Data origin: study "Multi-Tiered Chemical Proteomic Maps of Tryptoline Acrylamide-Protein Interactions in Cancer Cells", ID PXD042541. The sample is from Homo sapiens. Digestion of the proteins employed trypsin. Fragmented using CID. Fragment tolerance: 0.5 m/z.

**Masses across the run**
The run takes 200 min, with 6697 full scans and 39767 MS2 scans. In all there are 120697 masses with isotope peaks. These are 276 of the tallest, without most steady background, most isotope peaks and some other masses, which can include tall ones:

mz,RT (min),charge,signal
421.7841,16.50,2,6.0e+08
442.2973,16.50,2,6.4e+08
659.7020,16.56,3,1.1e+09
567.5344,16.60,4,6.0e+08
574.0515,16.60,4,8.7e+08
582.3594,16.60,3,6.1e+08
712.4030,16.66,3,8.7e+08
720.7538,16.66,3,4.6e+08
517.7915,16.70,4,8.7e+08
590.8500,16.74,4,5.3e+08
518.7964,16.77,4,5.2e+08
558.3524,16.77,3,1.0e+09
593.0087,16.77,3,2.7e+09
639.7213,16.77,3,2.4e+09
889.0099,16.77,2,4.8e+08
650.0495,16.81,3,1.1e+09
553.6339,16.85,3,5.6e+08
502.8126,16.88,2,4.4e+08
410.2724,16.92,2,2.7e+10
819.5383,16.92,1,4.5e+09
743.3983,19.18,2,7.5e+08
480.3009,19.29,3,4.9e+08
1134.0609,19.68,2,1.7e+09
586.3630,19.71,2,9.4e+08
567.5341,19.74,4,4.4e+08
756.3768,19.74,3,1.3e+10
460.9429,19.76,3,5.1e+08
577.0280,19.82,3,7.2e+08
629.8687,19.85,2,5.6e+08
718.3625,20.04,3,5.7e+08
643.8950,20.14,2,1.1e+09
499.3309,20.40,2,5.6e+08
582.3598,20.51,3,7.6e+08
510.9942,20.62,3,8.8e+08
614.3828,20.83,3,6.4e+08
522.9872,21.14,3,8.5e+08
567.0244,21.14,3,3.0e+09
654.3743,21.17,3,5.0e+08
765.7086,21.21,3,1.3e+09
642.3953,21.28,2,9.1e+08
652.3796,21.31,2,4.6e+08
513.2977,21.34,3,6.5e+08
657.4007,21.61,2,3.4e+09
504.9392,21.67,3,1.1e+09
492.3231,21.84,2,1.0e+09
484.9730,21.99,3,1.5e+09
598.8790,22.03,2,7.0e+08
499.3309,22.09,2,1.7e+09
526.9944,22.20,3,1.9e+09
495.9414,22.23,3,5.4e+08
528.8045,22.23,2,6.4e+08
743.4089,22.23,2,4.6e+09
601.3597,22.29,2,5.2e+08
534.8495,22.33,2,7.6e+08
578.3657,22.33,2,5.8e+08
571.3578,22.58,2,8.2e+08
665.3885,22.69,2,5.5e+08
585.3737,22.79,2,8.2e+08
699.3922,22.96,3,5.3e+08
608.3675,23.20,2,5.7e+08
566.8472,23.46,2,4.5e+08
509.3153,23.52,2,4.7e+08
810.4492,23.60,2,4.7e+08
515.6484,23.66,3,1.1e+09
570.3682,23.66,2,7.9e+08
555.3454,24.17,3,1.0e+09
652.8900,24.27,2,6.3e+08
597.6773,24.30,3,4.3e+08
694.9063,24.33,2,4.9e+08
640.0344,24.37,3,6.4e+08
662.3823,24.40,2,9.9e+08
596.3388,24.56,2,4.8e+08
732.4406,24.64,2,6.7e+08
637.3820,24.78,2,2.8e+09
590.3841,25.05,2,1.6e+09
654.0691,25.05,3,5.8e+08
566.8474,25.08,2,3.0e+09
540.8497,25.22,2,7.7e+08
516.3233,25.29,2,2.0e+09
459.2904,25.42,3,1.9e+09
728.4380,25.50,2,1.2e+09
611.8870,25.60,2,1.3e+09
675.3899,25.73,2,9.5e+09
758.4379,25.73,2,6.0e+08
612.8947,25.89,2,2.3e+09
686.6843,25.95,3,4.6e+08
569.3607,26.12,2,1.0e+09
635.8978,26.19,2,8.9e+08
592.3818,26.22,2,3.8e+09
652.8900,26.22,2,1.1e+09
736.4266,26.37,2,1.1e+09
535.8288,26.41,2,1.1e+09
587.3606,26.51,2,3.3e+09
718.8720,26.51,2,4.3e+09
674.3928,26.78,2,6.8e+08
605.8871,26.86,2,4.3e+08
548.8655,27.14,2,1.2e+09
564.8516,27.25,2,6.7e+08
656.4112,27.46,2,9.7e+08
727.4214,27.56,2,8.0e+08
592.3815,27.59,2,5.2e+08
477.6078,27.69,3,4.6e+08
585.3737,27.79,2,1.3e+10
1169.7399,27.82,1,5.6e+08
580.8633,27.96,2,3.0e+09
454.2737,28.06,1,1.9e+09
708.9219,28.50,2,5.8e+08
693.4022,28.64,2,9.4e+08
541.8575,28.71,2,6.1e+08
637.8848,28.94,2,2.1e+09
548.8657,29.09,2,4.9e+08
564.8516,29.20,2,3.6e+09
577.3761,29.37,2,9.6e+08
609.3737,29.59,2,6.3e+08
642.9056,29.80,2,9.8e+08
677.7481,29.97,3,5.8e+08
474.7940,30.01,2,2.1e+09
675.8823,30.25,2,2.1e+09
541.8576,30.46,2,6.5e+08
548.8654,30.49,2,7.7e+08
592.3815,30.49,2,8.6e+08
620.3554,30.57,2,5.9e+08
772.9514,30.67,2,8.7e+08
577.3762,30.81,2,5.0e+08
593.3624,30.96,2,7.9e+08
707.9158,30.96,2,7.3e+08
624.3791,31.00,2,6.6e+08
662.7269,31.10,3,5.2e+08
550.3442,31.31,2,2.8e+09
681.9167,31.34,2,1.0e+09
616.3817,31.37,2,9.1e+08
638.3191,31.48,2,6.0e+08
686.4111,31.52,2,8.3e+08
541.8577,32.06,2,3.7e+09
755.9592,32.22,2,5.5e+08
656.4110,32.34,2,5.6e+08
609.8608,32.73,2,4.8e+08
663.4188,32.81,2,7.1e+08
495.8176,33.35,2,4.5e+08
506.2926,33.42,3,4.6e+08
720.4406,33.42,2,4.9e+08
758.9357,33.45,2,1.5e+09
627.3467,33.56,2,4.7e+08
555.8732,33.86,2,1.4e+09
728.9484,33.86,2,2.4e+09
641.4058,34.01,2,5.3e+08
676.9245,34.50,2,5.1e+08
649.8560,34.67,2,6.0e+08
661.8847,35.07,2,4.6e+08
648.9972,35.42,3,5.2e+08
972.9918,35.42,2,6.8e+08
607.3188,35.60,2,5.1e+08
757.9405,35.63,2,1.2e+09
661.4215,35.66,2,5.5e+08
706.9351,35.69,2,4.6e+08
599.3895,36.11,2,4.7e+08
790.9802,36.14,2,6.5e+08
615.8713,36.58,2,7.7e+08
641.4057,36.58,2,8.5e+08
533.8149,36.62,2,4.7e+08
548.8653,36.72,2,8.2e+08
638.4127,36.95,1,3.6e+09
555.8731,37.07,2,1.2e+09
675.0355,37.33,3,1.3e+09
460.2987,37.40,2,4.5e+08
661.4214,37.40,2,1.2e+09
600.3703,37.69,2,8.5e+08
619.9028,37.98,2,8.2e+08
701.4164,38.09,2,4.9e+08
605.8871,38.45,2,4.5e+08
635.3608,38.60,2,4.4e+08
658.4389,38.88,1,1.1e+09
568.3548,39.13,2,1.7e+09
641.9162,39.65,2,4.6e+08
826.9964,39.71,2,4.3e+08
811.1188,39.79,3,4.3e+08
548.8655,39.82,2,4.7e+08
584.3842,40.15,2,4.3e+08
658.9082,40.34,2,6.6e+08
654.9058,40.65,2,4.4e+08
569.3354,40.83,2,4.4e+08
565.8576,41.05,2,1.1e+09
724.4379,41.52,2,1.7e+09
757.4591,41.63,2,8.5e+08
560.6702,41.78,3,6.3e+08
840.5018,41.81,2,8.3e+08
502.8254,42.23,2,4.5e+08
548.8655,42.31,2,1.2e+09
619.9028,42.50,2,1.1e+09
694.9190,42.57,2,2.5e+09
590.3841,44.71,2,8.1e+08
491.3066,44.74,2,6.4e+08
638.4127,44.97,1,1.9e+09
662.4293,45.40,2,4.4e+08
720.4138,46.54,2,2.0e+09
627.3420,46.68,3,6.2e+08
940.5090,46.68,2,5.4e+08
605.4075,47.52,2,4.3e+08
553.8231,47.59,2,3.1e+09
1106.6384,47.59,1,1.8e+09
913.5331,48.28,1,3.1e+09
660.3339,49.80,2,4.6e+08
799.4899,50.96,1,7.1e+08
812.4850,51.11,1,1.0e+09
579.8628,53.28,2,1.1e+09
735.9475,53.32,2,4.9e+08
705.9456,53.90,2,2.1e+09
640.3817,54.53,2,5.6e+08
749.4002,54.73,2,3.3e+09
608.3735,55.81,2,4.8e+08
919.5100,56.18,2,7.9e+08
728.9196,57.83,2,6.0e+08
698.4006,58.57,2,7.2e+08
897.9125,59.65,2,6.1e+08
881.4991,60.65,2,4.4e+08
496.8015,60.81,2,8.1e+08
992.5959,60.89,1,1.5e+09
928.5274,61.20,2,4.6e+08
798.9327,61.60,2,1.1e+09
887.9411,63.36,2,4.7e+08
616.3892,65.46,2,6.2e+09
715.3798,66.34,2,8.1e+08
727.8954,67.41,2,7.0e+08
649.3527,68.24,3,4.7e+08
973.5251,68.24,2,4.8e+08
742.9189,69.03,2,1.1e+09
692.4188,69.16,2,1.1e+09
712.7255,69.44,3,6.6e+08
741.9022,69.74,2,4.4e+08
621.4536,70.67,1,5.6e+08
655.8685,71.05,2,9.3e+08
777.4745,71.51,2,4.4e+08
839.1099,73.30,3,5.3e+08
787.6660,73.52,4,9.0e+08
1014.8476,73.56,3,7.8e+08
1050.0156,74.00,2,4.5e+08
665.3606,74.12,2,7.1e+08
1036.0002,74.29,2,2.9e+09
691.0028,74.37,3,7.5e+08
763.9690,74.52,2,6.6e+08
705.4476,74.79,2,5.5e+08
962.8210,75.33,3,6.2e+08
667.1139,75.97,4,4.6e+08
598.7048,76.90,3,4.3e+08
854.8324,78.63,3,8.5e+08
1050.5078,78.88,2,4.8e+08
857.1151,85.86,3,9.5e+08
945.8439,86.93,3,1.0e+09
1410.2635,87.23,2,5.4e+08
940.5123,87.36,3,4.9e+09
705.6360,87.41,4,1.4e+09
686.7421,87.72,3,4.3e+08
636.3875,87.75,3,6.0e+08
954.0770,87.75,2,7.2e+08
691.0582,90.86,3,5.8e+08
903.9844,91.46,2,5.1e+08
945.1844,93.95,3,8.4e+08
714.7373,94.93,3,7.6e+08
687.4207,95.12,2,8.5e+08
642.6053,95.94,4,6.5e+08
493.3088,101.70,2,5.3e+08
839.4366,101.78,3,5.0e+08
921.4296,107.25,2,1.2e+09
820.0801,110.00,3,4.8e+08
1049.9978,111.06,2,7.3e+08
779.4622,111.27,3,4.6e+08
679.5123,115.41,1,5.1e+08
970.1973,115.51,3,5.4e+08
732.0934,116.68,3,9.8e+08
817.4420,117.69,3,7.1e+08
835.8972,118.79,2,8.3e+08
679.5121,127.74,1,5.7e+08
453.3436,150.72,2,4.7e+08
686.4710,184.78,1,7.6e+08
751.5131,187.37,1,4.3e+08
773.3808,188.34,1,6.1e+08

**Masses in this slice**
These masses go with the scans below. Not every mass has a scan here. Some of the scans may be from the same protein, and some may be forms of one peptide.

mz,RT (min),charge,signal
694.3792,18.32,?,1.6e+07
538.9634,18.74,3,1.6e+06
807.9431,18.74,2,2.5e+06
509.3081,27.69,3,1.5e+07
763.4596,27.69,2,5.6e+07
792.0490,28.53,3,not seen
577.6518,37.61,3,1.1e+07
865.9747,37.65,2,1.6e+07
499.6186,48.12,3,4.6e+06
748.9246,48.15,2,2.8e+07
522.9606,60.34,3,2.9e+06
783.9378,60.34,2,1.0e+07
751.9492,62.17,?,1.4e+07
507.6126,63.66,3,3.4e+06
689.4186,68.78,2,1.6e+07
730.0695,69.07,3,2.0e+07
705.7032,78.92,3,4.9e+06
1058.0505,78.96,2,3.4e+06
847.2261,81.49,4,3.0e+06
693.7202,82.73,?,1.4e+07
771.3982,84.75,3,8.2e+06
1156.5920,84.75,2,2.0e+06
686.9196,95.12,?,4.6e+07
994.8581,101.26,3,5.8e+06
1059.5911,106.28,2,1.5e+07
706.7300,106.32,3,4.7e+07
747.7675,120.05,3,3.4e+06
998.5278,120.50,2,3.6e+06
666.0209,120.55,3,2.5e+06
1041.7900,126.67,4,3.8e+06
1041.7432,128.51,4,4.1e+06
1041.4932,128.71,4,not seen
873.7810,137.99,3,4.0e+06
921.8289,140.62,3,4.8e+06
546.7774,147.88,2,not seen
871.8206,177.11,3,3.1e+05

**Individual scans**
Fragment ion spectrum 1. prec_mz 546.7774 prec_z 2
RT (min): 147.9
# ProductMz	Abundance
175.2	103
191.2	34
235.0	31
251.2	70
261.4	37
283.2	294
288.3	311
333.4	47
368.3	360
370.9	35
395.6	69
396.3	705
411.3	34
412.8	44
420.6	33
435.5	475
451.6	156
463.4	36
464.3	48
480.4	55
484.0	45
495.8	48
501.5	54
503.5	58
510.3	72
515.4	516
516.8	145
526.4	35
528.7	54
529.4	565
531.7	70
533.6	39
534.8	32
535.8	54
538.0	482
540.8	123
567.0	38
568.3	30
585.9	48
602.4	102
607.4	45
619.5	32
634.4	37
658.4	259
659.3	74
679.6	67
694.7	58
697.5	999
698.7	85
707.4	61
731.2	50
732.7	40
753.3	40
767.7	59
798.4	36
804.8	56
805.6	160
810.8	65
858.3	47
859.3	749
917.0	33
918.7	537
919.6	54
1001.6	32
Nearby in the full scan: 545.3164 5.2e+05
Likeliest peptide: no reliable match

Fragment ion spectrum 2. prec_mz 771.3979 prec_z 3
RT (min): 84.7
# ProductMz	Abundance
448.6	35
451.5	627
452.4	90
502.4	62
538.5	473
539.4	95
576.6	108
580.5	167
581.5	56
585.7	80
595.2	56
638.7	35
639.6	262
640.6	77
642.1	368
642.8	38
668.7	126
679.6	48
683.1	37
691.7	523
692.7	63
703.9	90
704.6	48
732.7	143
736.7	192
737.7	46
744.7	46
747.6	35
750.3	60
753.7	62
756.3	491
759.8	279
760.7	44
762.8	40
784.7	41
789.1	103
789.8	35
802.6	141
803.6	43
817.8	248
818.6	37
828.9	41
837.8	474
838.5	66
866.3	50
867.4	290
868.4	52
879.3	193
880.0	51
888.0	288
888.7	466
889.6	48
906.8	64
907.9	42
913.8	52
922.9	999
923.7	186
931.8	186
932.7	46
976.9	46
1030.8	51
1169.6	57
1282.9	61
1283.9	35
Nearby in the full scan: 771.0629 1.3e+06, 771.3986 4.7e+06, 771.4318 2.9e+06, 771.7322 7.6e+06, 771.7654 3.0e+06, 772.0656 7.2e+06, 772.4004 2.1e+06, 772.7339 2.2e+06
Likeliest peptide: [TMTpro]-C[Carbamidomethyl]SNLC[Carbamidomethyl]TEIVEYTSK[TMTpro] (prob. 0.99)
Ions assigned: y1 +K[TMTpro] (451.5) | y2 +S (538.5) | y3 +T (639.6) | y4 +Y (802.6) | y6 +VE (1030.8) | b7 (1169.6) | b7^2 (585.7) | b8 +I (1282.9) | b8^2 (642.1) | b9^2 +V (691.7) | b10^2 +E (756.3) | b11^2 +Y (837.8) | b12^2 +T (888.0) | b13^2 +S (931.8) | b7-18^2 (576.6) | b12-18^2 (879.3) | b13-18^2 (922.9) | y1 M+1 (452.4) | y2 M+1 (539.4) | y3 M+1 (640.6) | y4 M+1 (803.6) | b8 M+1 (1283.9)

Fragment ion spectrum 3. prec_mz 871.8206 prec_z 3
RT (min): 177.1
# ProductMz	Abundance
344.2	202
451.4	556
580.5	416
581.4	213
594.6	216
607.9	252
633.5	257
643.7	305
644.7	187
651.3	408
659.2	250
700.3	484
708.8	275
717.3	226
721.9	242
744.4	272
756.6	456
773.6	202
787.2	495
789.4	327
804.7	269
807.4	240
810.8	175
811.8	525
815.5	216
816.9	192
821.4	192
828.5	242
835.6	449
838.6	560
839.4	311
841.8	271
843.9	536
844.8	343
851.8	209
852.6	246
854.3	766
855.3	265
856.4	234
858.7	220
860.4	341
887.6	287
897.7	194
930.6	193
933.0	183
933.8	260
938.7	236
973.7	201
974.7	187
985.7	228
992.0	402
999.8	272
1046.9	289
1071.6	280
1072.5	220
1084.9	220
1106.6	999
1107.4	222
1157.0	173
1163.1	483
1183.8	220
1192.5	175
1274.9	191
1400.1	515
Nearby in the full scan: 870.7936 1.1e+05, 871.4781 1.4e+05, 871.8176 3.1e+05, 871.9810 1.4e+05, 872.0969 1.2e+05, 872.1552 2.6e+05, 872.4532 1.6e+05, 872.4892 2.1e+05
Likeliest peptide: [TMTpro]-TSLGPNVLAGALLEEAEQLLDR (prob. 0.70); or another sequence or form (prob. 0.30)
Ions assigned: y6 (773.6) | b11^2 (643.7) | b13^2 +LL (756.6) | b17^2 (985.7) | b19^2 +QL (1106.6) | b20^2 +L (1163.1) | b12^2 or y12^2 (700.3) | b14^2 or y15^2 (821.4) | b7 or y8 (973.7)

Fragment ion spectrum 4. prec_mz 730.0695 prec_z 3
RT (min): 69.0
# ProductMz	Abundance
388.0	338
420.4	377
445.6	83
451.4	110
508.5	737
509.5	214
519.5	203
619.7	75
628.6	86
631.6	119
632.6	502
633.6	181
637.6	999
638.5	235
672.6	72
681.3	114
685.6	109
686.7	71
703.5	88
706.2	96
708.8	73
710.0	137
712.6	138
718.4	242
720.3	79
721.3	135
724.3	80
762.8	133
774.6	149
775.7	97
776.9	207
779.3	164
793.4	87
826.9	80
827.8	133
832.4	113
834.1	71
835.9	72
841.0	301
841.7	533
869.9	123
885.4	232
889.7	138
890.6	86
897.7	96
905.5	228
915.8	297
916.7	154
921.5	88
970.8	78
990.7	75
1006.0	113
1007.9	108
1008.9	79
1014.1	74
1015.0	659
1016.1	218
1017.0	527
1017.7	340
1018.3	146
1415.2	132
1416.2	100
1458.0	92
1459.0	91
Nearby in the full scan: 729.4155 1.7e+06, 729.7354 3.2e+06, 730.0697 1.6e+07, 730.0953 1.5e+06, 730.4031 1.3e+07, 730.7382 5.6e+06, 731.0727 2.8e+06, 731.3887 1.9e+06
Likeliest peptide: [TMTpro]-DVIVPSPWTDHEGK[TMTpro] (prob. 0.99)
Ions assigned: y1 +K[TMTpro] (451.4) | y2 +G (508.5) | y4 +HE (774.6) | y4^2 (388.0) | y5 +D (889.7) | y5^2 (445.6) | y6 +T (990.7) | y9^2 +SPW (681.3) | y10 +P (1458.0) | y11^2 +V (779.3) | y12^2 +I (835.9) | y13^2 +V (885.4) | b1 +[TMTpro]-D (420.4) | b2 +V (519.5) | b3 +I (632.6) | b6 +VPS (915.8) | b11^2 (776.9) | b12^2 +E (841.0) | b13^2 +G (869.9) | y3-18 (619.7) | y8-18^2 (628.6) | b6-18 (897.7) | y3 or y8^2 (637.6) | prec-18^3 (724.3) | y2 M+1 (509.5) | b3 M+1 (633.6) | y4 M+1 (775.7) | y5 M+1 (890.6) | b6 M+1 (916.7) | y10 M+1 (1459.0)

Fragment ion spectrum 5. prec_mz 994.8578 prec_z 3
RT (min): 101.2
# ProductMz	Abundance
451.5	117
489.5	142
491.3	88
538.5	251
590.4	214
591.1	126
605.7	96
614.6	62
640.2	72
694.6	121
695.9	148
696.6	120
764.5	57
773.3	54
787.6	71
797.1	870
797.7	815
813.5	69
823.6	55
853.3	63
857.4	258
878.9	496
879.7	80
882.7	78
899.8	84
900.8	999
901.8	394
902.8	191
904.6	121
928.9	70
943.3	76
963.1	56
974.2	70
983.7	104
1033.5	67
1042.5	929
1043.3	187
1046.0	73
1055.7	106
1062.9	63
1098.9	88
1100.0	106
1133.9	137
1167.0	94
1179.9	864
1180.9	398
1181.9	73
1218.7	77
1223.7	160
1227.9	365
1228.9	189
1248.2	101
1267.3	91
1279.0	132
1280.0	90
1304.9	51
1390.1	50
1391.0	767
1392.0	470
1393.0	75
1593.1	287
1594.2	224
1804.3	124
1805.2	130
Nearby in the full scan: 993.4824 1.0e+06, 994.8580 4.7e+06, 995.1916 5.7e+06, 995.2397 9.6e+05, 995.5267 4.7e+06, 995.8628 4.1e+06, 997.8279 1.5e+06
Likeliest peptide: [TMTpro]-ALPNSLPTEYPGC[Carbamidomethyl]VPVC[Carbamidomethyl]EGVSK[TMTpro] (prob. 0.99)
Ions assigned: y1 +K[TMTpro] (451.5) | y2 +S (538.5) | y4 +GV (694.6) | y5 +E (823.6) | y6 +C[Carbamidomethyl] (983.7) | y8 +PV (1179.9) | y9 +V (1279.0) | y9^2 (640.2) | y12 +PGC[Carbamidomethyl] (1593.1) | y12^2 (797.1) | y13^2 +Y (878.9) | y14^2 +E (943.3) | y16^2 +PT (1042.5) | b2 +[TMTpro]-AL (489.5) | b5 +PNS (787.6) | b6 +L (900.8) | b9 +PTE (1227.9) | b9^2 (614.6) | b10 +Y (1391.0) | b12^2 +PG (773.3) | b13^2 +C[Carbamidomethyl] (853.3) | b14 +V (1804.3) | b6-18 (882.7) | b8 or y17^2 (1098.9) | b6 M+1 (901.8) | y8 M+1 (1180.9) | b9 M+1 (1228.9) | y9 M+1 (1280.0) | b10 M+1 (1392.0) | y12 M+1 (1594.2) | b14 M+1 (1805.2)

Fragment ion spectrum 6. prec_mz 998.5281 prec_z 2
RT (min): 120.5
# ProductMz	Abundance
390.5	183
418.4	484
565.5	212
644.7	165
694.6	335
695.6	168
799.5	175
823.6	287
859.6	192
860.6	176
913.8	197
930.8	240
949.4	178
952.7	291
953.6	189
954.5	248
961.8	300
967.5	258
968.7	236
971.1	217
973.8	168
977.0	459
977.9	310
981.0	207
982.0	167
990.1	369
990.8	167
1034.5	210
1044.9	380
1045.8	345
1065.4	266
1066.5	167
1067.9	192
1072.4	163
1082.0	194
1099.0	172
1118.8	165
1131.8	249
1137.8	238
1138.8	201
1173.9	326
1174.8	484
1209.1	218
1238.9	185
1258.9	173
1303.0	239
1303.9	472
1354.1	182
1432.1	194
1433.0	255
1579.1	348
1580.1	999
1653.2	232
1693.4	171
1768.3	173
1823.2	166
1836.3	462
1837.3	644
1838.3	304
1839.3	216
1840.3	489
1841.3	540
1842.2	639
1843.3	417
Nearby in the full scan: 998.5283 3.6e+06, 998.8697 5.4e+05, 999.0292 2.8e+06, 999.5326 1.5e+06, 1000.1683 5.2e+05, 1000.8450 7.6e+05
Likeliest peptide: [TMTpro]-LFEEENATNWIGLR (prob. 0.99)
Ions assigned: y5 (644.7) | y7 +TN (859.6) | y8 +A (930.8) | y9 +N (1044.9) | y10 +E (1173.9) | y11 +E (1303.0) | y12 +E (1432.1) | y13 +F (1579.1) | b1 +[TMTpro]-L (418.4) | b2 +F (565.5) | b3 +E (694.6) | b4 +E (823.6) | b5 +E (952.7) | b7 +NA (1137.8) | b8 +T (1238.9) | a1 (390.5) | b3 M+1 (695.6) | b5 M+1 (953.6) | b7 M+1 (1138.8)

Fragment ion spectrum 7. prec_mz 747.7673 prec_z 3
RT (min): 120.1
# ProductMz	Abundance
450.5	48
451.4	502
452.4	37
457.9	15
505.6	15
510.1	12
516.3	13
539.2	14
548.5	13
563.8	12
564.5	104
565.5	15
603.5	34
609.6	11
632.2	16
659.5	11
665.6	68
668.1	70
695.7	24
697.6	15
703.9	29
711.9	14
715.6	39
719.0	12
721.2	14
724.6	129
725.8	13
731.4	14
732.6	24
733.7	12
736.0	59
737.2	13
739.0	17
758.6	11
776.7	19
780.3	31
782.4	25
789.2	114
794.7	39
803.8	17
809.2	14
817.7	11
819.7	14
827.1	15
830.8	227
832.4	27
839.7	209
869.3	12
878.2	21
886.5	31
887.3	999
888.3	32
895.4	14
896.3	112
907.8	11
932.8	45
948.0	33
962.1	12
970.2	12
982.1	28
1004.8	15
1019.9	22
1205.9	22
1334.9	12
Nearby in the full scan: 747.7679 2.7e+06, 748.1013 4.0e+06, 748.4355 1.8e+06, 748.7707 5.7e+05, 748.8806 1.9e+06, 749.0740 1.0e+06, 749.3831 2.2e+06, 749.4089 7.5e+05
Likeliest peptide: [TMTpro]-SILNSLSGEELETLK[TMTpro] (prob. 0.99)
Ions assigned: y1 +K[TMTpro] (451.4) | y2 +L (564.5) | y3 +T (665.6) | y4 +E (794.7) | b4 (732.6) | b6 +SL (932.8) | b7 +S (1019.9) | b9 +GE (1205.9) | b10^2 +E (668.1) | b11^2 +L (724.6) | b12^2 +E (789.2) | b13^2 +T (839.7) | b14^2 +L (896.3) | b13-18^2 (830.8) | b14-18^2 (887.3) | y1 M+1 (452.4) | y2 M+1 (565.5) | b4 M+1 (733.7)

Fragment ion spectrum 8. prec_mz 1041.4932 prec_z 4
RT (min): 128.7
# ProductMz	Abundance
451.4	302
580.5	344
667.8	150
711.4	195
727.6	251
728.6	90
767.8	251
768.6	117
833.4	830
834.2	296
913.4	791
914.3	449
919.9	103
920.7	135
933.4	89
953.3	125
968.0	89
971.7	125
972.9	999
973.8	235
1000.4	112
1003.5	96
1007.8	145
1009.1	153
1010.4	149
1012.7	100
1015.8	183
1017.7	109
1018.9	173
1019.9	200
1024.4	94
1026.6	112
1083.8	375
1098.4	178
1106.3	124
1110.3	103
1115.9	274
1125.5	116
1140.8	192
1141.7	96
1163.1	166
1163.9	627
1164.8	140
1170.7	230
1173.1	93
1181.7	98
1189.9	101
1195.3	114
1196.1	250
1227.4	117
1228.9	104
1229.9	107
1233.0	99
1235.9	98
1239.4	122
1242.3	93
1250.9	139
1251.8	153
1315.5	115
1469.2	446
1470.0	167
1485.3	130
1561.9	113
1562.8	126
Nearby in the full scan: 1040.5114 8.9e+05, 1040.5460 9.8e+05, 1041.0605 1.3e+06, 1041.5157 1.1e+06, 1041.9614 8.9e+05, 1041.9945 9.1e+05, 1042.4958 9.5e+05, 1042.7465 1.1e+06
Likeliest peptide: [TMTpro]-RVETNQDWSLMC[Carbamidomethyl]PNEC[Carbamidomethyl]PGLDEVWGEEFEK[TMTpro] (prob. 0.90)
Ions assigned: y1 +K[TMTpro] (451.4) | y2 +E (580.5) | y3 +F (727.6) | y7 (1228.9) | y14^2 (1000.4) | b10^2 (767.8) | b11^2 +M (833.4) | b12^2 +C[Carbamidomethyl] (913.4) | b14^2 +PN (1018.9) | b16^2 +EC[Carbamidomethyl] (1163.1) | b6-17 (1015.8) | y3 M+1 (728.6)

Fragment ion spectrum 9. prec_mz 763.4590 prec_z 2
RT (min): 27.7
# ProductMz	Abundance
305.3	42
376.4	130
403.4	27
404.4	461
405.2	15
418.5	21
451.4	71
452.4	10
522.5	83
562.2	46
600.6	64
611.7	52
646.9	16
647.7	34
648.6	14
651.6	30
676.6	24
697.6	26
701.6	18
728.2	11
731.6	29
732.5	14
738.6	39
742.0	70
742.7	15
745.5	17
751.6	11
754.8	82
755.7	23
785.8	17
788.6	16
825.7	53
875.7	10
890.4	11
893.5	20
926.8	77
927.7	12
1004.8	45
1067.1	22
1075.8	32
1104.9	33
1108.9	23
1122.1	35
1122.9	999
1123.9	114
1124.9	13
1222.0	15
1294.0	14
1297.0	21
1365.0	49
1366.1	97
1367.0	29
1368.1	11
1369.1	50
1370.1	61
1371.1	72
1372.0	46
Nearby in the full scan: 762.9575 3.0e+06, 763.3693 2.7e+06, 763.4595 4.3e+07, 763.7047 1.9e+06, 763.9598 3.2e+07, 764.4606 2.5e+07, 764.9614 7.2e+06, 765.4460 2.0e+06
Likeliest peptide: [TMTpro]-VPVTSSEAK[TMTpro] (prob. 0.99)
Ions assigned: y1 +K[TMTpro] (451.4) | y2 +A (522.5) | y3 +E (651.6) | y4 +S (738.6) | y5 +S (825.7) | y6 +T (926.8) | y8 +PV (1122.9) | y8^2 (562.2) | b1 +[TMTpro]-V (404.4) | b3 +PV (600.6) | b4 +T (701.6) | b5 +S (788.6) | b6 +S (875.7) | b7 +E (1004.8) | b8 +A (1075.8) | y8-18 (1104.9) | a1 (376.4) | prec-18^2 (754.8) | b1 M+1 (405.2) | y1 M+1 (452.4) | y6 M+1 (927.7) | y8 M+1 (1123.9)

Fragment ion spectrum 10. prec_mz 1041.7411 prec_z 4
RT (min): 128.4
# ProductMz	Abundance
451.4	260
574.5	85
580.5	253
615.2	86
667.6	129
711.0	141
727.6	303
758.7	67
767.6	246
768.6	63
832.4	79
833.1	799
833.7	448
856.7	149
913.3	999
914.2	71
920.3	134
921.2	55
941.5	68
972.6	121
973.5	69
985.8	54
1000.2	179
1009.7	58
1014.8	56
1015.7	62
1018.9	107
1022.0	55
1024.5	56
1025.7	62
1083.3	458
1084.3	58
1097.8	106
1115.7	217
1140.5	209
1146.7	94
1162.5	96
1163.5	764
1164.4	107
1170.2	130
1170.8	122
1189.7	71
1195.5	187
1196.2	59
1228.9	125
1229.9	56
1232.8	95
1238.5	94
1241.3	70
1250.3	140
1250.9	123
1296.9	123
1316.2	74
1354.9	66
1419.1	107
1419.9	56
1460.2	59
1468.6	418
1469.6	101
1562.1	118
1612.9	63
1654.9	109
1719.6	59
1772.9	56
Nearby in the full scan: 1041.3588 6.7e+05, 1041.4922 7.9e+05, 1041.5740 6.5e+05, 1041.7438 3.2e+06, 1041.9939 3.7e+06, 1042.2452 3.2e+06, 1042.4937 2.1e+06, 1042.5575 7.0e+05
Against scan 8, the neutral mass is about 0.99 Da heavier. Shared peaks include scan 8's b11^2, b12^2, b16^2, y1, y2, y3, y7 and y14^2.
Likeliest peptide: [TMTpro]-RVETNQDWSLMC[Carbamidomethyl]PN[Deamidated]EC[Carbamidomethyl]PGLDEVWGEEFEK[TMTpro] (prob. 0.55); or [TMTpro]-RVETN[Deamidated]QDWSLMC[Carbamidomethyl]PNEC[Carbamidomethyl]PGLDEVWGEEFEK[TMTpro] (prob. 0.25); or [TMTpro]-RVETNQ[Deamidated]DWSLMC[Carbamidomethyl]PNEC[Carbamidomethyl]PGLDEVWGEEFEK[TMTpro] (prob. 0.10)
Same sequence; the site is what is uncertain.
Ions assigned, taking the likeliest candidate: y1 +K[TMTpro] (451.4) | y2 +E (580.5) | y3 +F (727.6) | y4 +E (856.7) | y5 +E (985.8) | y7 +WG (1228.9) | y7^2 (615.2) | y13^2 (920.3) | y14^2 +C[Carbamidomethyl] (1000.2) | y17^2 +PN[Deamidated]E (1170.8) | y18^2 +C[Carbamidomethyl] (1250.9) | y19^2 +M (1316.2) | b7^2 (574.5) | b8^2 +W (667.6) | b9^2 +S (711.0) | b10^2 +L (767.6) | b11^2 +M (833.1) | b12^2 +C[Carbamidomethyl] (913.3) | b15^2 +PN[Deamidated]E (1083.3) | b16^2 +C[Carbamidomethyl] (1163.5) | b20^2 (1354.9) | b21^2 +E (1419.1) | b22^2 +V (1468.6) | b23^2 +W (1562.1) | b25^2 +GE (1654.9) | b26^2 +E (1719.6) | y6-17 (1025.7) | b6-18 (1014.8) | b6-17 (1015.7) | y7 M+1 (1229.9)

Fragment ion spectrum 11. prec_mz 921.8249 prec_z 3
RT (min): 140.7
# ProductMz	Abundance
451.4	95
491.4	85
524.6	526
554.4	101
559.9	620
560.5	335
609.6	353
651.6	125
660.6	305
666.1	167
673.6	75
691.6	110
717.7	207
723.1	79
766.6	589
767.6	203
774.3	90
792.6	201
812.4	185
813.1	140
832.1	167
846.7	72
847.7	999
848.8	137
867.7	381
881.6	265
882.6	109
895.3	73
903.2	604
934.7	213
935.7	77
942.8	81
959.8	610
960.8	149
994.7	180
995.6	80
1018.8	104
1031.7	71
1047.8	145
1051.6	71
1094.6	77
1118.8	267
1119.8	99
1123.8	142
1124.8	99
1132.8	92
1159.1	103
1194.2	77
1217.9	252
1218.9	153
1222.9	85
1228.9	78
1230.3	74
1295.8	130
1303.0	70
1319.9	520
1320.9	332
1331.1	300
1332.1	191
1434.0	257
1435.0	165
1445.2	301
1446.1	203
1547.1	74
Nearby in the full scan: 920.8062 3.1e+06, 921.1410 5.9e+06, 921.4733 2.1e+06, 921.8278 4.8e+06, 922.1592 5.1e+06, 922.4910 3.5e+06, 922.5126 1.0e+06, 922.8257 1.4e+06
Likeliest peptide: [TMTpro]-WSIDQLAVINPVEIDPEDIHR (prob. 0.99)
Ions assigned: y6 (766.6) | y7 +D (881.6) | y8 +I (994.7) | y9 +E (1123.8) | y10 +V (1222.9) | y11 +P (1319.9) | y11^2 (660.6) | y12 +N (1434.0) | y12^2 (717.7) | y13 +I (1547.1) | y13^2 (774.3) | b1 +[TMTpro]-W (491.4) | b3 +SI (691.6) | b5 +DQ (934.7) | b6 +L (1047.8) | b6^2 (524.6) | b7 +A (1118.8) | b8 +V (1217.9) | b8^2 (609.6) | b9 +I (1331.1) | b9^2 (666.1) | b10^2 +N (723.1) | b2-18 (560.5) | b3-18 (673.6) | b12-18^2 (812.4) | a9 (1303.0) | y11-18^2 or y5-18 (651.6) | y6 M+1 (767.6) | y7 M+1 (882.6) | b5 M+1 (935.7) | y8 M+1 (995.6) | b7 M+1 (1119.8) | y9 M+1 (1124.8) | b8 M+1 (1218.9) | y11 M+1 (1320.9) | b9 M+1 (1332.1) | y12 M+1 (1435.0)

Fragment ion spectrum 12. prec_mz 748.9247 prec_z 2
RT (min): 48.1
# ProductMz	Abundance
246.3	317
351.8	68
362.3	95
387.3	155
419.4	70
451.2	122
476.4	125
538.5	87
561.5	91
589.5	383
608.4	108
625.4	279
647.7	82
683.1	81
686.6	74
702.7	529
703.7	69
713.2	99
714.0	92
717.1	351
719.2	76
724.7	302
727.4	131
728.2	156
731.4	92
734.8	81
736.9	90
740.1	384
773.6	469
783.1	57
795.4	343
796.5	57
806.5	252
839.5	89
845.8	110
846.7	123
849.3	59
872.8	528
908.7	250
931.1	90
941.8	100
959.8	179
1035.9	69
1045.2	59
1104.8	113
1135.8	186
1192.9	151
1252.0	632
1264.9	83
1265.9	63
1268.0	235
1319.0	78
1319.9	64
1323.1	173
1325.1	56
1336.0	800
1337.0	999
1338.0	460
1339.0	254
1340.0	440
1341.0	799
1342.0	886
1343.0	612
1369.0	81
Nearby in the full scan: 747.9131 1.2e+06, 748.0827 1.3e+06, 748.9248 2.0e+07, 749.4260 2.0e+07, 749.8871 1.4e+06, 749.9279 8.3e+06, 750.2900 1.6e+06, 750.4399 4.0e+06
Likeliest peptide: [TMTpro]-GGGIIAVSYEAR (prob. 0.99)
Ions assigned: y2 +AR (246.3) | y4 +YE (538.5) | y5 +S (625.4) | y6 +V (724.7) | y7 +A (795.4) | y8 +I (908.7) | y11 +GGI (1135.8) | b1 +[TMTpro]-G (362.3) | b2 +G (419.4) | b3 +G (476.4) | b4 +I (589.5) | b5 +I (702.7) | b6 +A (773.6) | b7 +V (872.8) | b8 +S (959.8) | b10 +YE (1252.0) | b11 +A (1323.1) | b8-18 (941.8) | b9-18 (1104.8) | a4 (561.5) | prec-18^2 (740.1) | b5 M+1 (703.7) | y7 M+1 (796.5)

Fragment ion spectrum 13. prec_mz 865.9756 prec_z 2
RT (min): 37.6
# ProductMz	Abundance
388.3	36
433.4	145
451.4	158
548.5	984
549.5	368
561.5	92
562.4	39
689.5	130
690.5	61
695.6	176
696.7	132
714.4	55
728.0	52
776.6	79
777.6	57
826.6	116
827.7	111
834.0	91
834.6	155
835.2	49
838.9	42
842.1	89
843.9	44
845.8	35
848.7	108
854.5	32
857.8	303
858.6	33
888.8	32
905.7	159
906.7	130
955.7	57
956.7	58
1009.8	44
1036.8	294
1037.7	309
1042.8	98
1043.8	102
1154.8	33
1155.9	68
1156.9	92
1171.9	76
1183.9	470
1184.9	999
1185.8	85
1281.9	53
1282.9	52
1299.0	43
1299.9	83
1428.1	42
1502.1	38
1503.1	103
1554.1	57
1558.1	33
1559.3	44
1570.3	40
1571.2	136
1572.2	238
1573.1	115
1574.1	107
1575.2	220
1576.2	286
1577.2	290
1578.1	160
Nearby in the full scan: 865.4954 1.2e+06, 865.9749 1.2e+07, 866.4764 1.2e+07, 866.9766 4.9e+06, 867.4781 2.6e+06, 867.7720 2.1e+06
Likeliest peptide: [TMTpro]-QQQSEMFPK[TMTpro] (prob. 0.99)
Ions assigned: y1 +K[TMTpro] (451.4) | y2 +P (548.5) | y3 +F (695.6) | y4 +M (826.6) | y5 +E (955.7) | y6 +S (1042.8) | b1 +[TMTpro]-Q (433.4) | b2 +Q (561.5) | b3 +Q (689.5) | b4 +S (776.6) | b5 +E (905.7) | b6 +M (1036.8) | b7 +F (1183.9) | y8-17 (1281.9) | y2 M+1 (549.5) | b2 M+1 (562.4) | b3 M+1 (690.5) | y8-17 M+1 (1282.9)

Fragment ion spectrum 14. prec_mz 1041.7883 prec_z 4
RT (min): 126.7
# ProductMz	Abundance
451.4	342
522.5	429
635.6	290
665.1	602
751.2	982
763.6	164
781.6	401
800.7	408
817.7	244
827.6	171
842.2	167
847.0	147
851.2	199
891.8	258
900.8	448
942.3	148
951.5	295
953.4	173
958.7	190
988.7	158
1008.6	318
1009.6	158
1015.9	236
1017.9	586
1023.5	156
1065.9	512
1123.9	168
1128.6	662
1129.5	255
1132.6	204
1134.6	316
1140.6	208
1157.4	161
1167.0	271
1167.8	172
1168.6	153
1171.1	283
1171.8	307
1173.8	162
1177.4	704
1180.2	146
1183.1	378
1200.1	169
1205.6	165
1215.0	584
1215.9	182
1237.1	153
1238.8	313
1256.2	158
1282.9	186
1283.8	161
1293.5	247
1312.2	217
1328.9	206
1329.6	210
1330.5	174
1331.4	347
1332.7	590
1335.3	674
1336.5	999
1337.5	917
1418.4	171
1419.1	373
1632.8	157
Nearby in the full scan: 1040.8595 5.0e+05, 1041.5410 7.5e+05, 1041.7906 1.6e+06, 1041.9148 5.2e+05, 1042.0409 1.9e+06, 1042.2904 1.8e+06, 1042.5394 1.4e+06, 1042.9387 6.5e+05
Likeliest peptide: [TMTpro]-MMVDK[TMTpro]DGDVTVTN[Deamidated]DGATILSMMDVDHQIAK[TMTpro] (prob. 0.70); or another sequence or form (prob. 0.30)
Ions assigned: y1 +K[TMTpro] (451.4) | y2 +A (522.5) | y3 +I (635.6) | y4 +Q (763.6) | y6 +DH (1015.9) | y16^2 (1017.9) | y18^2 +N[Deamidated]D (1132.6) | y19^2 +T (1183.1) | y22^2 +VTV (1332.7) | y24^2 +GD (1419.1) | y28^3 (1200.1) | b4 (781.6) | b6^2 +K[TMTpro]D (665.1) | b8^2 +GD (751.2) | b9^2 +V (800.7) | b10^2 +T (851.2) | b25^2 (1632.8) | b27^3 +HQ (1177.4) | b28^3 +I (1215.0) | b29^3 +A (1238.8) | y5 or b11^2 (900.8) | b6 or b20-17^2 (1328.9)

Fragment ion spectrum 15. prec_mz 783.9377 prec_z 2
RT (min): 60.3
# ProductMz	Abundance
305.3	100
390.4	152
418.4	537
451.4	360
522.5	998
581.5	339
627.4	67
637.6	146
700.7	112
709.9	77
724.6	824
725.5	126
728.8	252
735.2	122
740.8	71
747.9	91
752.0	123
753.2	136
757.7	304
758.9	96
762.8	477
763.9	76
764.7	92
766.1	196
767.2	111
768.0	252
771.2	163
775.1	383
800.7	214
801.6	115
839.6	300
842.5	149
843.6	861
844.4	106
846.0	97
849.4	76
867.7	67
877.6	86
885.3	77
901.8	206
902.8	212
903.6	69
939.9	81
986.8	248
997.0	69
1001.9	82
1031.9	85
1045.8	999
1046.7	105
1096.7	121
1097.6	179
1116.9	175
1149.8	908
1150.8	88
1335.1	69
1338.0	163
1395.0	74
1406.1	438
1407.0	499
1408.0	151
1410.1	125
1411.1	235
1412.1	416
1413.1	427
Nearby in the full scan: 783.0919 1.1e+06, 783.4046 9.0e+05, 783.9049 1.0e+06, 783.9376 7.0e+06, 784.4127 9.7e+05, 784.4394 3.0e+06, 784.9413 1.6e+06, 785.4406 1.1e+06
Likeliest peptide: [TMTpro]-IYFDSDAK[TMTpro] (prob. 0.99)
Ions assigned: y1 +K[TMTpro] (451.4) | y2 +A (522.5) | y3 +D (637.6) | y4 +S (724.6) | y5 +D (839.6) | y6 +F (986.8) | y7 +Y (1149.8) | b1 +[TMTpro]-I (418.4) | b2 +Y (581.5) | b3 +F (728.8) | b4 +D (843.6) | b6 +SD (1045.8) | b7 +A (1116.9) | a1 (390.4) | a3 (700.7) | prec-18^2 (775.1) | y4 M+1 (725.5) | b6 M+1 (1046.7) | y7 M+1 (1150.8)

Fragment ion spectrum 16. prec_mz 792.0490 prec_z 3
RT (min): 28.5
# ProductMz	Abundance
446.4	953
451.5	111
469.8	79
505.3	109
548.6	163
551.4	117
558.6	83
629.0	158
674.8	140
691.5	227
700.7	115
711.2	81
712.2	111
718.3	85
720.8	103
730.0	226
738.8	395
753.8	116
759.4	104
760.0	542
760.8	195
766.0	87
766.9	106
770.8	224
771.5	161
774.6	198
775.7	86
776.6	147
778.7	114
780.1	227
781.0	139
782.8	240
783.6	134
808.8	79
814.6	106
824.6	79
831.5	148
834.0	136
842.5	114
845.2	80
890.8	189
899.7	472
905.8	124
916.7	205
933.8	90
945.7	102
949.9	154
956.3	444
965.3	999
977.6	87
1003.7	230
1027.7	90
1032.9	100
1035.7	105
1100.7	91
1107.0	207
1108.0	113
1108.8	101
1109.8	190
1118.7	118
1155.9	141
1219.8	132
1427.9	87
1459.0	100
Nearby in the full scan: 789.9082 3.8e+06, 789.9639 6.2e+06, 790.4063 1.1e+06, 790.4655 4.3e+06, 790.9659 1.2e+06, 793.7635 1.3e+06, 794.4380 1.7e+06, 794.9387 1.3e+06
Likeliest peptide: [TMTpro]-TAFGTSSAQTDSPQGGMPSSR (prob. 0.99)
Ions assigned: y4 (446.4) | y7 +GGM (691.5) | y9 +PQ (916.7) | y10 +S (1003.7) | y11 +D (1118.7) | y12 +T (1219.8) | y13^2 +Q (674.8) | y15^2 +SA (753.8) | y19^2 (949.9) | b8 (1027.7) | b9 +Q (1155.9) | b10^2 +T (629.0) | b12 +DS (1459.0) | b12^2 (730.0) | b13^2 +P (778.7) | b14^2 +Q (842.5) | b16^2 +GG (899.7) | b17^2 +M (965.3) | b16-18^2 (890.8) | b17-18^2 (956.3)

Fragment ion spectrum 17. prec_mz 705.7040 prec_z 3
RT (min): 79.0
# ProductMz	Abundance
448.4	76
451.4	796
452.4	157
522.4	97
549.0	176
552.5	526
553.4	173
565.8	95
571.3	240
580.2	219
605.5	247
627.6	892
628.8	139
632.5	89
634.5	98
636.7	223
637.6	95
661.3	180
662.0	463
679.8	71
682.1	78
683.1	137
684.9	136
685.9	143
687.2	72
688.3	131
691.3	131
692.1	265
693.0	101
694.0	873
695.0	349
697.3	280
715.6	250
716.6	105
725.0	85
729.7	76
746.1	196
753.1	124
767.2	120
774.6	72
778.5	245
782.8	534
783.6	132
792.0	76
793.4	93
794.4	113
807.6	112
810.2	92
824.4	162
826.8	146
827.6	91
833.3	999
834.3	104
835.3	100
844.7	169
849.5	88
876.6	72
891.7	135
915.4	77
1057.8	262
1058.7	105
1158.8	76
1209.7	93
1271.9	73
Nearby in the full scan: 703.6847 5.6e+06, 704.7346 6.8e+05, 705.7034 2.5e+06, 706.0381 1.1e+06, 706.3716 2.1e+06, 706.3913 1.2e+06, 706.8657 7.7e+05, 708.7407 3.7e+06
Likeliest peptide: [TMTpro]-GC[Carbamidomethyl]N[Deamidated]GLSYTLEYTK[TMTpro] (prob. 0.98)
Ions assigned: y1 +K[TMTpro] (451.4) | y2 +T (552.5) | y3 +Y (715.6) | y4 +E (844.7) | b2 +[TMTpro]-GC[Carbamidomethyl] (522.4) | b5 +N[Deamidated]GL (807.6) | b7 +SY (1057.8) | b8 +T (1158.8) | b8^2 (580.2) | b9 +L (1271.9) | b9^2 (636.7) | b11^2 +EY (782.8) | b12^2 +T (833.3) | b6-18 (876.6) | b9-18^2 (627.6) | b10-18^2 (692.1) | y1 M+1 (452.4) | y2 M+1 (553.4) | y3 M+1 (716.6)

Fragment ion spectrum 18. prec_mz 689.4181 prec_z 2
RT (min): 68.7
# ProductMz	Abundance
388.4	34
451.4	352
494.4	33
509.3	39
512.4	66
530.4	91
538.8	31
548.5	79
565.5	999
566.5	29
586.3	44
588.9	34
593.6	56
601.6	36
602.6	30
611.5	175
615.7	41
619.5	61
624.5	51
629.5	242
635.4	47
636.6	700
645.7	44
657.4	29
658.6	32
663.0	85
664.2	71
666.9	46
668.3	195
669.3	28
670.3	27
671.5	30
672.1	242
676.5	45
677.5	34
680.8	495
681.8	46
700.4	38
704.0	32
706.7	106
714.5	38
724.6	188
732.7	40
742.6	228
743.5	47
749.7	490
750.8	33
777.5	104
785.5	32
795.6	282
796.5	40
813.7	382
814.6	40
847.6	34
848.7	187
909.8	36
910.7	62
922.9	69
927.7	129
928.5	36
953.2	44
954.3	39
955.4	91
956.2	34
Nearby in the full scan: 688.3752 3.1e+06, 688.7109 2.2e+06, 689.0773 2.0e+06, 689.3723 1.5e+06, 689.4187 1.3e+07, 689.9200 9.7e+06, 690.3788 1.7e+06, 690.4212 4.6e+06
Likeliest peptide: STLDIVLANK[TMTpro] (prob. 0.99)
Ions assigned: y1 +K[TMTpro] (451.4) | y2 +N (565.5) | y3 +A (636.6) | y4 +L (749.7) | y5 +V (848.7) | b5 (530.4) | b6 +V (629.5) | b7 +L (742.6) | b8 +A (813.7) | b9 +N (927.7) | y2-17 (548.5) | y3-17 (619.5) | b5-18 (512.4) | b6-18 (611.5) | b7-18 (724.6) | b8-18 (795.6) | b9-18 (909.8) | b9-17 (910.7) | prec-18^2 (680.8) | y2 M+1 (566.5) | b7 M+1 (743.5) | y4 M+1 (750.8) | b8-18 M+1 (796.5) | b8 M+1 (814.6) | b9 M+1 (928.5)

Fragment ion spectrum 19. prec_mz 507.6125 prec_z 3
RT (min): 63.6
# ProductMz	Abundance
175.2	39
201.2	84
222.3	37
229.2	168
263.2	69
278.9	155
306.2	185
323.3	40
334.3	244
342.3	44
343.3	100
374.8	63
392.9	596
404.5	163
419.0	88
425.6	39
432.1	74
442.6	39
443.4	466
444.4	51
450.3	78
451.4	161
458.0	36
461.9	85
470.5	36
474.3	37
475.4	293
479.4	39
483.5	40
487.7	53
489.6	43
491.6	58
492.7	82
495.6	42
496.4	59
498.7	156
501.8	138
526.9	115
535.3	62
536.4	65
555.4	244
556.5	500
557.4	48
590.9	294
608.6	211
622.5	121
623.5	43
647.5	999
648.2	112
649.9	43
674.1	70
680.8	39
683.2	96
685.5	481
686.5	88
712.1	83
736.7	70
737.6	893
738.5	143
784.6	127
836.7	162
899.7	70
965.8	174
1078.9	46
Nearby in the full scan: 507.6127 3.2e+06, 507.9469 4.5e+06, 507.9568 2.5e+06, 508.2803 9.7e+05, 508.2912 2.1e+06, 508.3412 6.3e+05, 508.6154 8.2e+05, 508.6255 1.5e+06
Likeliest peptide: [TMTpro]-VAFDVEIHMR (prob. 0.99)
Ions assigned: y1 +R (175.2) | y2 +M (306.2) | y3 +H (443.4) | y3^2 (222.3) | y4 +I (556.5) | y4^2 (278.9) | y5 +E (685.5) | y5^2 (343.3) | y6 +V (784.6) | y6^2 (392.9) | y7 +D (899.7) | y7^2 (450.3) | b1 +[TMTpro]-V (404.5) | b2 +A (475.4) | b3 +F (622.5) | b4 +D (737.6) | b5 +V (836.7) | b5^2 (419.0) | b6 +E (965.8) | b6^2 (483.5) | b7 +I (1078.9) | b8^2 +H (608.6) | b9^2 +M (674.1) | y5-18^2 (334.3) | prec-18^3 (501.8) | y3 M+1 (444.4) | y4 M+1 (557.4) | b3 M+1 (623.5) | y5 M+1 (686.5) | b4 M+1 (738.5)

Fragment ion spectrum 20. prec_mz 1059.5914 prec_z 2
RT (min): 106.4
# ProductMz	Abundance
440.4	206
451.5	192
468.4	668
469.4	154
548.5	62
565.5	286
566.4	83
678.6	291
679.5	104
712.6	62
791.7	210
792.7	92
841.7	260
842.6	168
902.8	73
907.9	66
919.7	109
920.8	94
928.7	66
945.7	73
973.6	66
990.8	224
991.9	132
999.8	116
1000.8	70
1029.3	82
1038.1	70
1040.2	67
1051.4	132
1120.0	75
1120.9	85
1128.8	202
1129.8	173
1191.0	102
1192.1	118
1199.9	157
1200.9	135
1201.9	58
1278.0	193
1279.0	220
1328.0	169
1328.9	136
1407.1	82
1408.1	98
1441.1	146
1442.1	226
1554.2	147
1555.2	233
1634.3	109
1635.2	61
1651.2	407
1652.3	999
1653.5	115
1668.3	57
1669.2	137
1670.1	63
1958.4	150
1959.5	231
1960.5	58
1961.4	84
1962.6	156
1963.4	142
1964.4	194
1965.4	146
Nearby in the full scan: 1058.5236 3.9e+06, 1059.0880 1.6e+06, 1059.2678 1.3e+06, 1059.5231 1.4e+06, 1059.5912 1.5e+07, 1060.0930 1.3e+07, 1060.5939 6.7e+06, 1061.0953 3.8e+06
Likeliest peptide: [TMTpro]-YPFESAEAQLLNK[TMTpro] (prob. 0.99)
Ions assigned: y1 +K[TMTpro] (451.5) | y3 +LN (678.6) | y4 +L (791.7) | y5 +Q (919.7) | y6 +A (990.8) | y7 +E (1120.0) | y8 +A (1191.0) | y9 +S (1278.0) | y10 +E (1407.1) | y12 +PF (1651.2) | b1 +[TMTpro]-Y (468.4) | b3 +PF (712.6) | b4 +E (841.7) | b5 +S (928.7) | b6 +A (999.8) | b7 +E (1128.8) | b8 +A (1199.9) | b9 +Q (1328.0) | b10 +L (1441.1) | y5-17 (902.8) | a1 (440.4) | y2 or b2 (565.5) | y11 or b11 (1554.2) | b1 M+1 (469.4) | y3 M+1 (679.5) | y4 M+1 (792.7) | b4 M+1 (842.6) | y6 M+1 (991.9) | b6 M+1 (1000.8) | b7 M+1 (1129.8) | b8 M+1 (1200.9) | b9 M+1 (1328.9)

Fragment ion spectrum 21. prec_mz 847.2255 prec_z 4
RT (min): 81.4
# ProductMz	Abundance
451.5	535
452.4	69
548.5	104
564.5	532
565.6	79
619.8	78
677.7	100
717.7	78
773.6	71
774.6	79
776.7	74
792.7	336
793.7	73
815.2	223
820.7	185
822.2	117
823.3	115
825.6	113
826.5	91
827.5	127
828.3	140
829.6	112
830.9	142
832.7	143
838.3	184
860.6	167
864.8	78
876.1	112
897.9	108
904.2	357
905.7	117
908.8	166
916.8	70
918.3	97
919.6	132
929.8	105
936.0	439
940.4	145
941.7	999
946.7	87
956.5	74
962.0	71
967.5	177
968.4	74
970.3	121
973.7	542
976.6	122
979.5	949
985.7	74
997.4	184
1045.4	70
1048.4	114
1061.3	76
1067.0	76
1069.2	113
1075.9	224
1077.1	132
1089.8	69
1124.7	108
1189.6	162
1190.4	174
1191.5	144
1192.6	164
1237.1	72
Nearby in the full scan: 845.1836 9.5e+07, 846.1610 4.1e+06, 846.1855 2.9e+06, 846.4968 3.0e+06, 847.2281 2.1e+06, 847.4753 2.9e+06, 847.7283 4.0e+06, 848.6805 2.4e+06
Likeliest peptide: NAADDSADK[TMTpro]VNK[TMTpro]NPTPAYLDLLK[TMTpro] (prob. 0.99)
Ions assigned: y1 +K[TMTpro] (451.5) | y2 +L (564.5) | y3 +L (677.7) | y4 +D (792.7) | y5 +L (905.7) | y13^2 (1048.4) | b9 (1192.6) | b12^2 +VNK[TMTpro] (919.6) | b13^2 +N (976.6) | b15^2 +PT (1075.9) | b20^3 (904.2) | b21^3 +L (941.7) | b22^3 +L (979.5) | y4-18 (774.6) | y1 M+1 (452.4) | y2 M+1 (565.6) | y4 M+1 (793.7)

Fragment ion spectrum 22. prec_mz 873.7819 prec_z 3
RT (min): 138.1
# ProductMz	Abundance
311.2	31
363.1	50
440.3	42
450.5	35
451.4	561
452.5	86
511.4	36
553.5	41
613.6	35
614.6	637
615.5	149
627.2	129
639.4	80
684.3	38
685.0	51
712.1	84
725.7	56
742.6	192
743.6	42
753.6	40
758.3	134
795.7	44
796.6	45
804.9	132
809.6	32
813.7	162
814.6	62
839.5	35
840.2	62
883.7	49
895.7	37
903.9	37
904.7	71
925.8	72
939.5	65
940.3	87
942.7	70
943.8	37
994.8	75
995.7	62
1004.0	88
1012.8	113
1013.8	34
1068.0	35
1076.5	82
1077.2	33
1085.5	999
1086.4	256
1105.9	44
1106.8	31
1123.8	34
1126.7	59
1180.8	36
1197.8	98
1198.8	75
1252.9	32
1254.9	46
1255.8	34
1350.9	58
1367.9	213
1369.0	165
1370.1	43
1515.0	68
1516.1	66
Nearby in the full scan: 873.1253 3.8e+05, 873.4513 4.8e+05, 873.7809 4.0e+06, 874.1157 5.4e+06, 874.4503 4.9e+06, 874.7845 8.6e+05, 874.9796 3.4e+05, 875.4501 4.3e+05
Likeliest peptide: unidentified

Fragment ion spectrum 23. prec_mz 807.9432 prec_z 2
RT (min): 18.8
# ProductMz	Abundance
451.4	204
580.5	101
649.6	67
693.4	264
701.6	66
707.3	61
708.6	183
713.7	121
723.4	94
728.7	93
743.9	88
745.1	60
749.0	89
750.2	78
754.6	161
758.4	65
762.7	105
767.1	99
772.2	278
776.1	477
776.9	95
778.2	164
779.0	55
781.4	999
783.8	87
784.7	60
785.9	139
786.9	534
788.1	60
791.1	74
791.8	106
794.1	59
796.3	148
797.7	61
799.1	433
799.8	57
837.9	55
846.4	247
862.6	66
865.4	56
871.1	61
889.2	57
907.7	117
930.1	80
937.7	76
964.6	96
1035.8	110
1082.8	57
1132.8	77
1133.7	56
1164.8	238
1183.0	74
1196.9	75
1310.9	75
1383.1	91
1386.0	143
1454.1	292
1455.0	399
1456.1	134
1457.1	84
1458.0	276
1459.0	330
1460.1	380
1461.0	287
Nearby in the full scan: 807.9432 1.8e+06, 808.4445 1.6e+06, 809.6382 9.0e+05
Likeliest peptide: [TMTpro]-GGGGC[Carbamidomethyl]LTQEK[TMTpro] (prob. 0.90)
Ions assigned: y1 +K[TMTpro] (451.4) | y2 +E (580.5) | y3 +Q (708.6) | y6 +C[Carbamidomethyl]LT (1082.8) | y8 +GG (1196.9) | b5 (693.4) | b7 +LT (907.7) | b8 +Q (1035.8) | b9 +E (1164.8) | prec-18^2 (799.1)

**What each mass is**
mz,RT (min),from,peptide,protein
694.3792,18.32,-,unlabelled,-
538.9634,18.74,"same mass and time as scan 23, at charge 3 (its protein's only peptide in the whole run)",[TMTpro]-GGGGC[Carbamidomethyl]LTQEK[TMTpro],RPIA (rests on one peptide)
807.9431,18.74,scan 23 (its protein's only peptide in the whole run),[TMTpro]-GGGGC[Carbamidomethyl]LTQEK[TMTpro],RPIA (rests on one peptide)
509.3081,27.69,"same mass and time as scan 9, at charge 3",[TMTpro]-VPVTSSEAK[TMTpro],POLH
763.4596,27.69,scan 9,[TMTpro]-VPVTSSEAK[TMTpro],POLH
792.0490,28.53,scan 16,[TMTpro]-TAFGTSSAQTDSPQGGMPSSR,ZNF217
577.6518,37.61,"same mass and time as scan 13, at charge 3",[TMTpro]-QQQSEMFPK[TMTpro],ZNF217
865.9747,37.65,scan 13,[TMTpro]-QQQSEMFPK[TMTpro],ZNF217
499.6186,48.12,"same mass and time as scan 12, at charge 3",[TMTpro]-GGGIIAVSYEAR,POLH
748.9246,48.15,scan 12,[TMTpro]-GGGIIAVSYEAR,POLH
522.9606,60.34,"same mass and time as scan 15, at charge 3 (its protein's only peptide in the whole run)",[TMTpro]-IYFDSDAK[TMTpro],MCOLN2 (rests on one peptide)
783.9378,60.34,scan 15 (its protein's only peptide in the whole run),[TMTpro]-IYFDSDAK[TMTpro],MCOLN2 (rests on one peptide)
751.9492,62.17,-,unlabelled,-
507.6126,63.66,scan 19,[TMTpro]-VAFDVEIHMR,ZNF217
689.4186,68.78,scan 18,STLDIVLANK[TMTpro],RRM1
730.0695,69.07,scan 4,[TMTpro]-DVIVPSPWTDHEGK[TMTpro],BORA
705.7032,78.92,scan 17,[TMTpro]-GC[Carbamidomethyl]N[Deamidated]GLSYTLEYTK[TMTpro],ISCA1
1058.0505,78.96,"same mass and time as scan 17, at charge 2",[TMTpro]-GC[Carbamidomethyl]N[Deamidated]GLSYTLEYTK[TMTpro],ISCA1
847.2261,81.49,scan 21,NAADDSADK[TMTpro]VNK[TMTpro]NPTPAYLDLLK[TMTpro],ZNF217
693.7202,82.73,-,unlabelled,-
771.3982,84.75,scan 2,[TMTpro]-C[Carbamidomethyl]SNLC[Carbamidomethyl]TEIVEYTSK[TMTpro],RRM1
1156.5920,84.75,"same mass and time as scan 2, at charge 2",[TMTpro]-C[Carbamidomethyl]SNLC[Carbamidomethyl]TEIVEYTSK[TMTpro],RRM1
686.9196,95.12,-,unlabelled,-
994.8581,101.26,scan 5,[TMTpro]-ALPNSLPTEYPGC[Carbamidomethyl]VPVC[Carbamidomethyl]EGVSK[TMTpro],POLH
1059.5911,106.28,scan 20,[TMTpro]-YPFESAEAQLLNK[TMTpro],RRM1
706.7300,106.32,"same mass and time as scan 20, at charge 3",[TMTpro]-YPFESAEAQLLNK[TMTpro],RRM1
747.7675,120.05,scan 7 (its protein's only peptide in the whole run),[TMTpro]-SILNSLSGEELETLK[TMTpro],FAM114A2 (rests on one peptide)
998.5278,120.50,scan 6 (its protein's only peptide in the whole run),[TMTpro]-LFEEENATNWIGLR,LRRK1 (rests on one peptide)
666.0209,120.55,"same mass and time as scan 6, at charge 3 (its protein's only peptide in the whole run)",[TMTpro]-LFEEENATNWIGLR,LRRK1 (rests on one peptide)
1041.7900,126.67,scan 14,[TMTpro]-MMVDK[TMTpro]DGDVTVTN[Deamidated]DGATILSMMDVDHQIAK[TMTpro] (uncertain),"CCT5, if the peptide is right"
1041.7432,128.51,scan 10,[TMTpro]-RVETNQDWSLMC[Carbamidomethyl]PN[Deamidated]EC[Carbamidomethyl]PGLDEVWGEEFEK[TMTpro] (site uncertain),RRM1
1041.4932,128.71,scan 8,[TMTpro]-RVETNQDWSLMC[Carbamidomethyl]PNEC[Carbamidomethyl]PGLDEVWGEEFEK[TMTpro],RRM1
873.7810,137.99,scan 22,unlabelled,-
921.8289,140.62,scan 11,[TMTpro]-WSIDQLAVINPVEIDPEDIHR,BORA
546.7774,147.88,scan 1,unlabelled,-
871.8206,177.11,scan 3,[TMTpro]-TSLGPNVLAGALLEEAEQLLDR (uncertain),"a variant or close relative of CCT5, if the peptide is right"

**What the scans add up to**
- Scans 2, 8, 10, 18 and 20: 4 peptides of Ribonucleoside-diphosphate reductase large subunit (RRM1, P23921). These scans cover residues 119-128, 341-369, 425-438 and 517-529 of its 792 residues.
- Scans 4 and 11: 2 peptides of Protein aurora borealis (BORA, Q6PGQ7). These scans cover residues 58-78 and 107-120 of its 559 residues.
- Scans 5, 9 and 12: 3 peptides of DNA polymerase eta (POLH, Q9Y253). These scans cover residues 44-55, 454-462 and 562-583 of its 713 residues.
- Scans 13, 16, 19 and 21: 4 peptides of Zinc finger protein 217 (ZNF217, O75362). These scans cover residues 139-148, 242-262, 605-627 and 836-844 of its 1048 residues.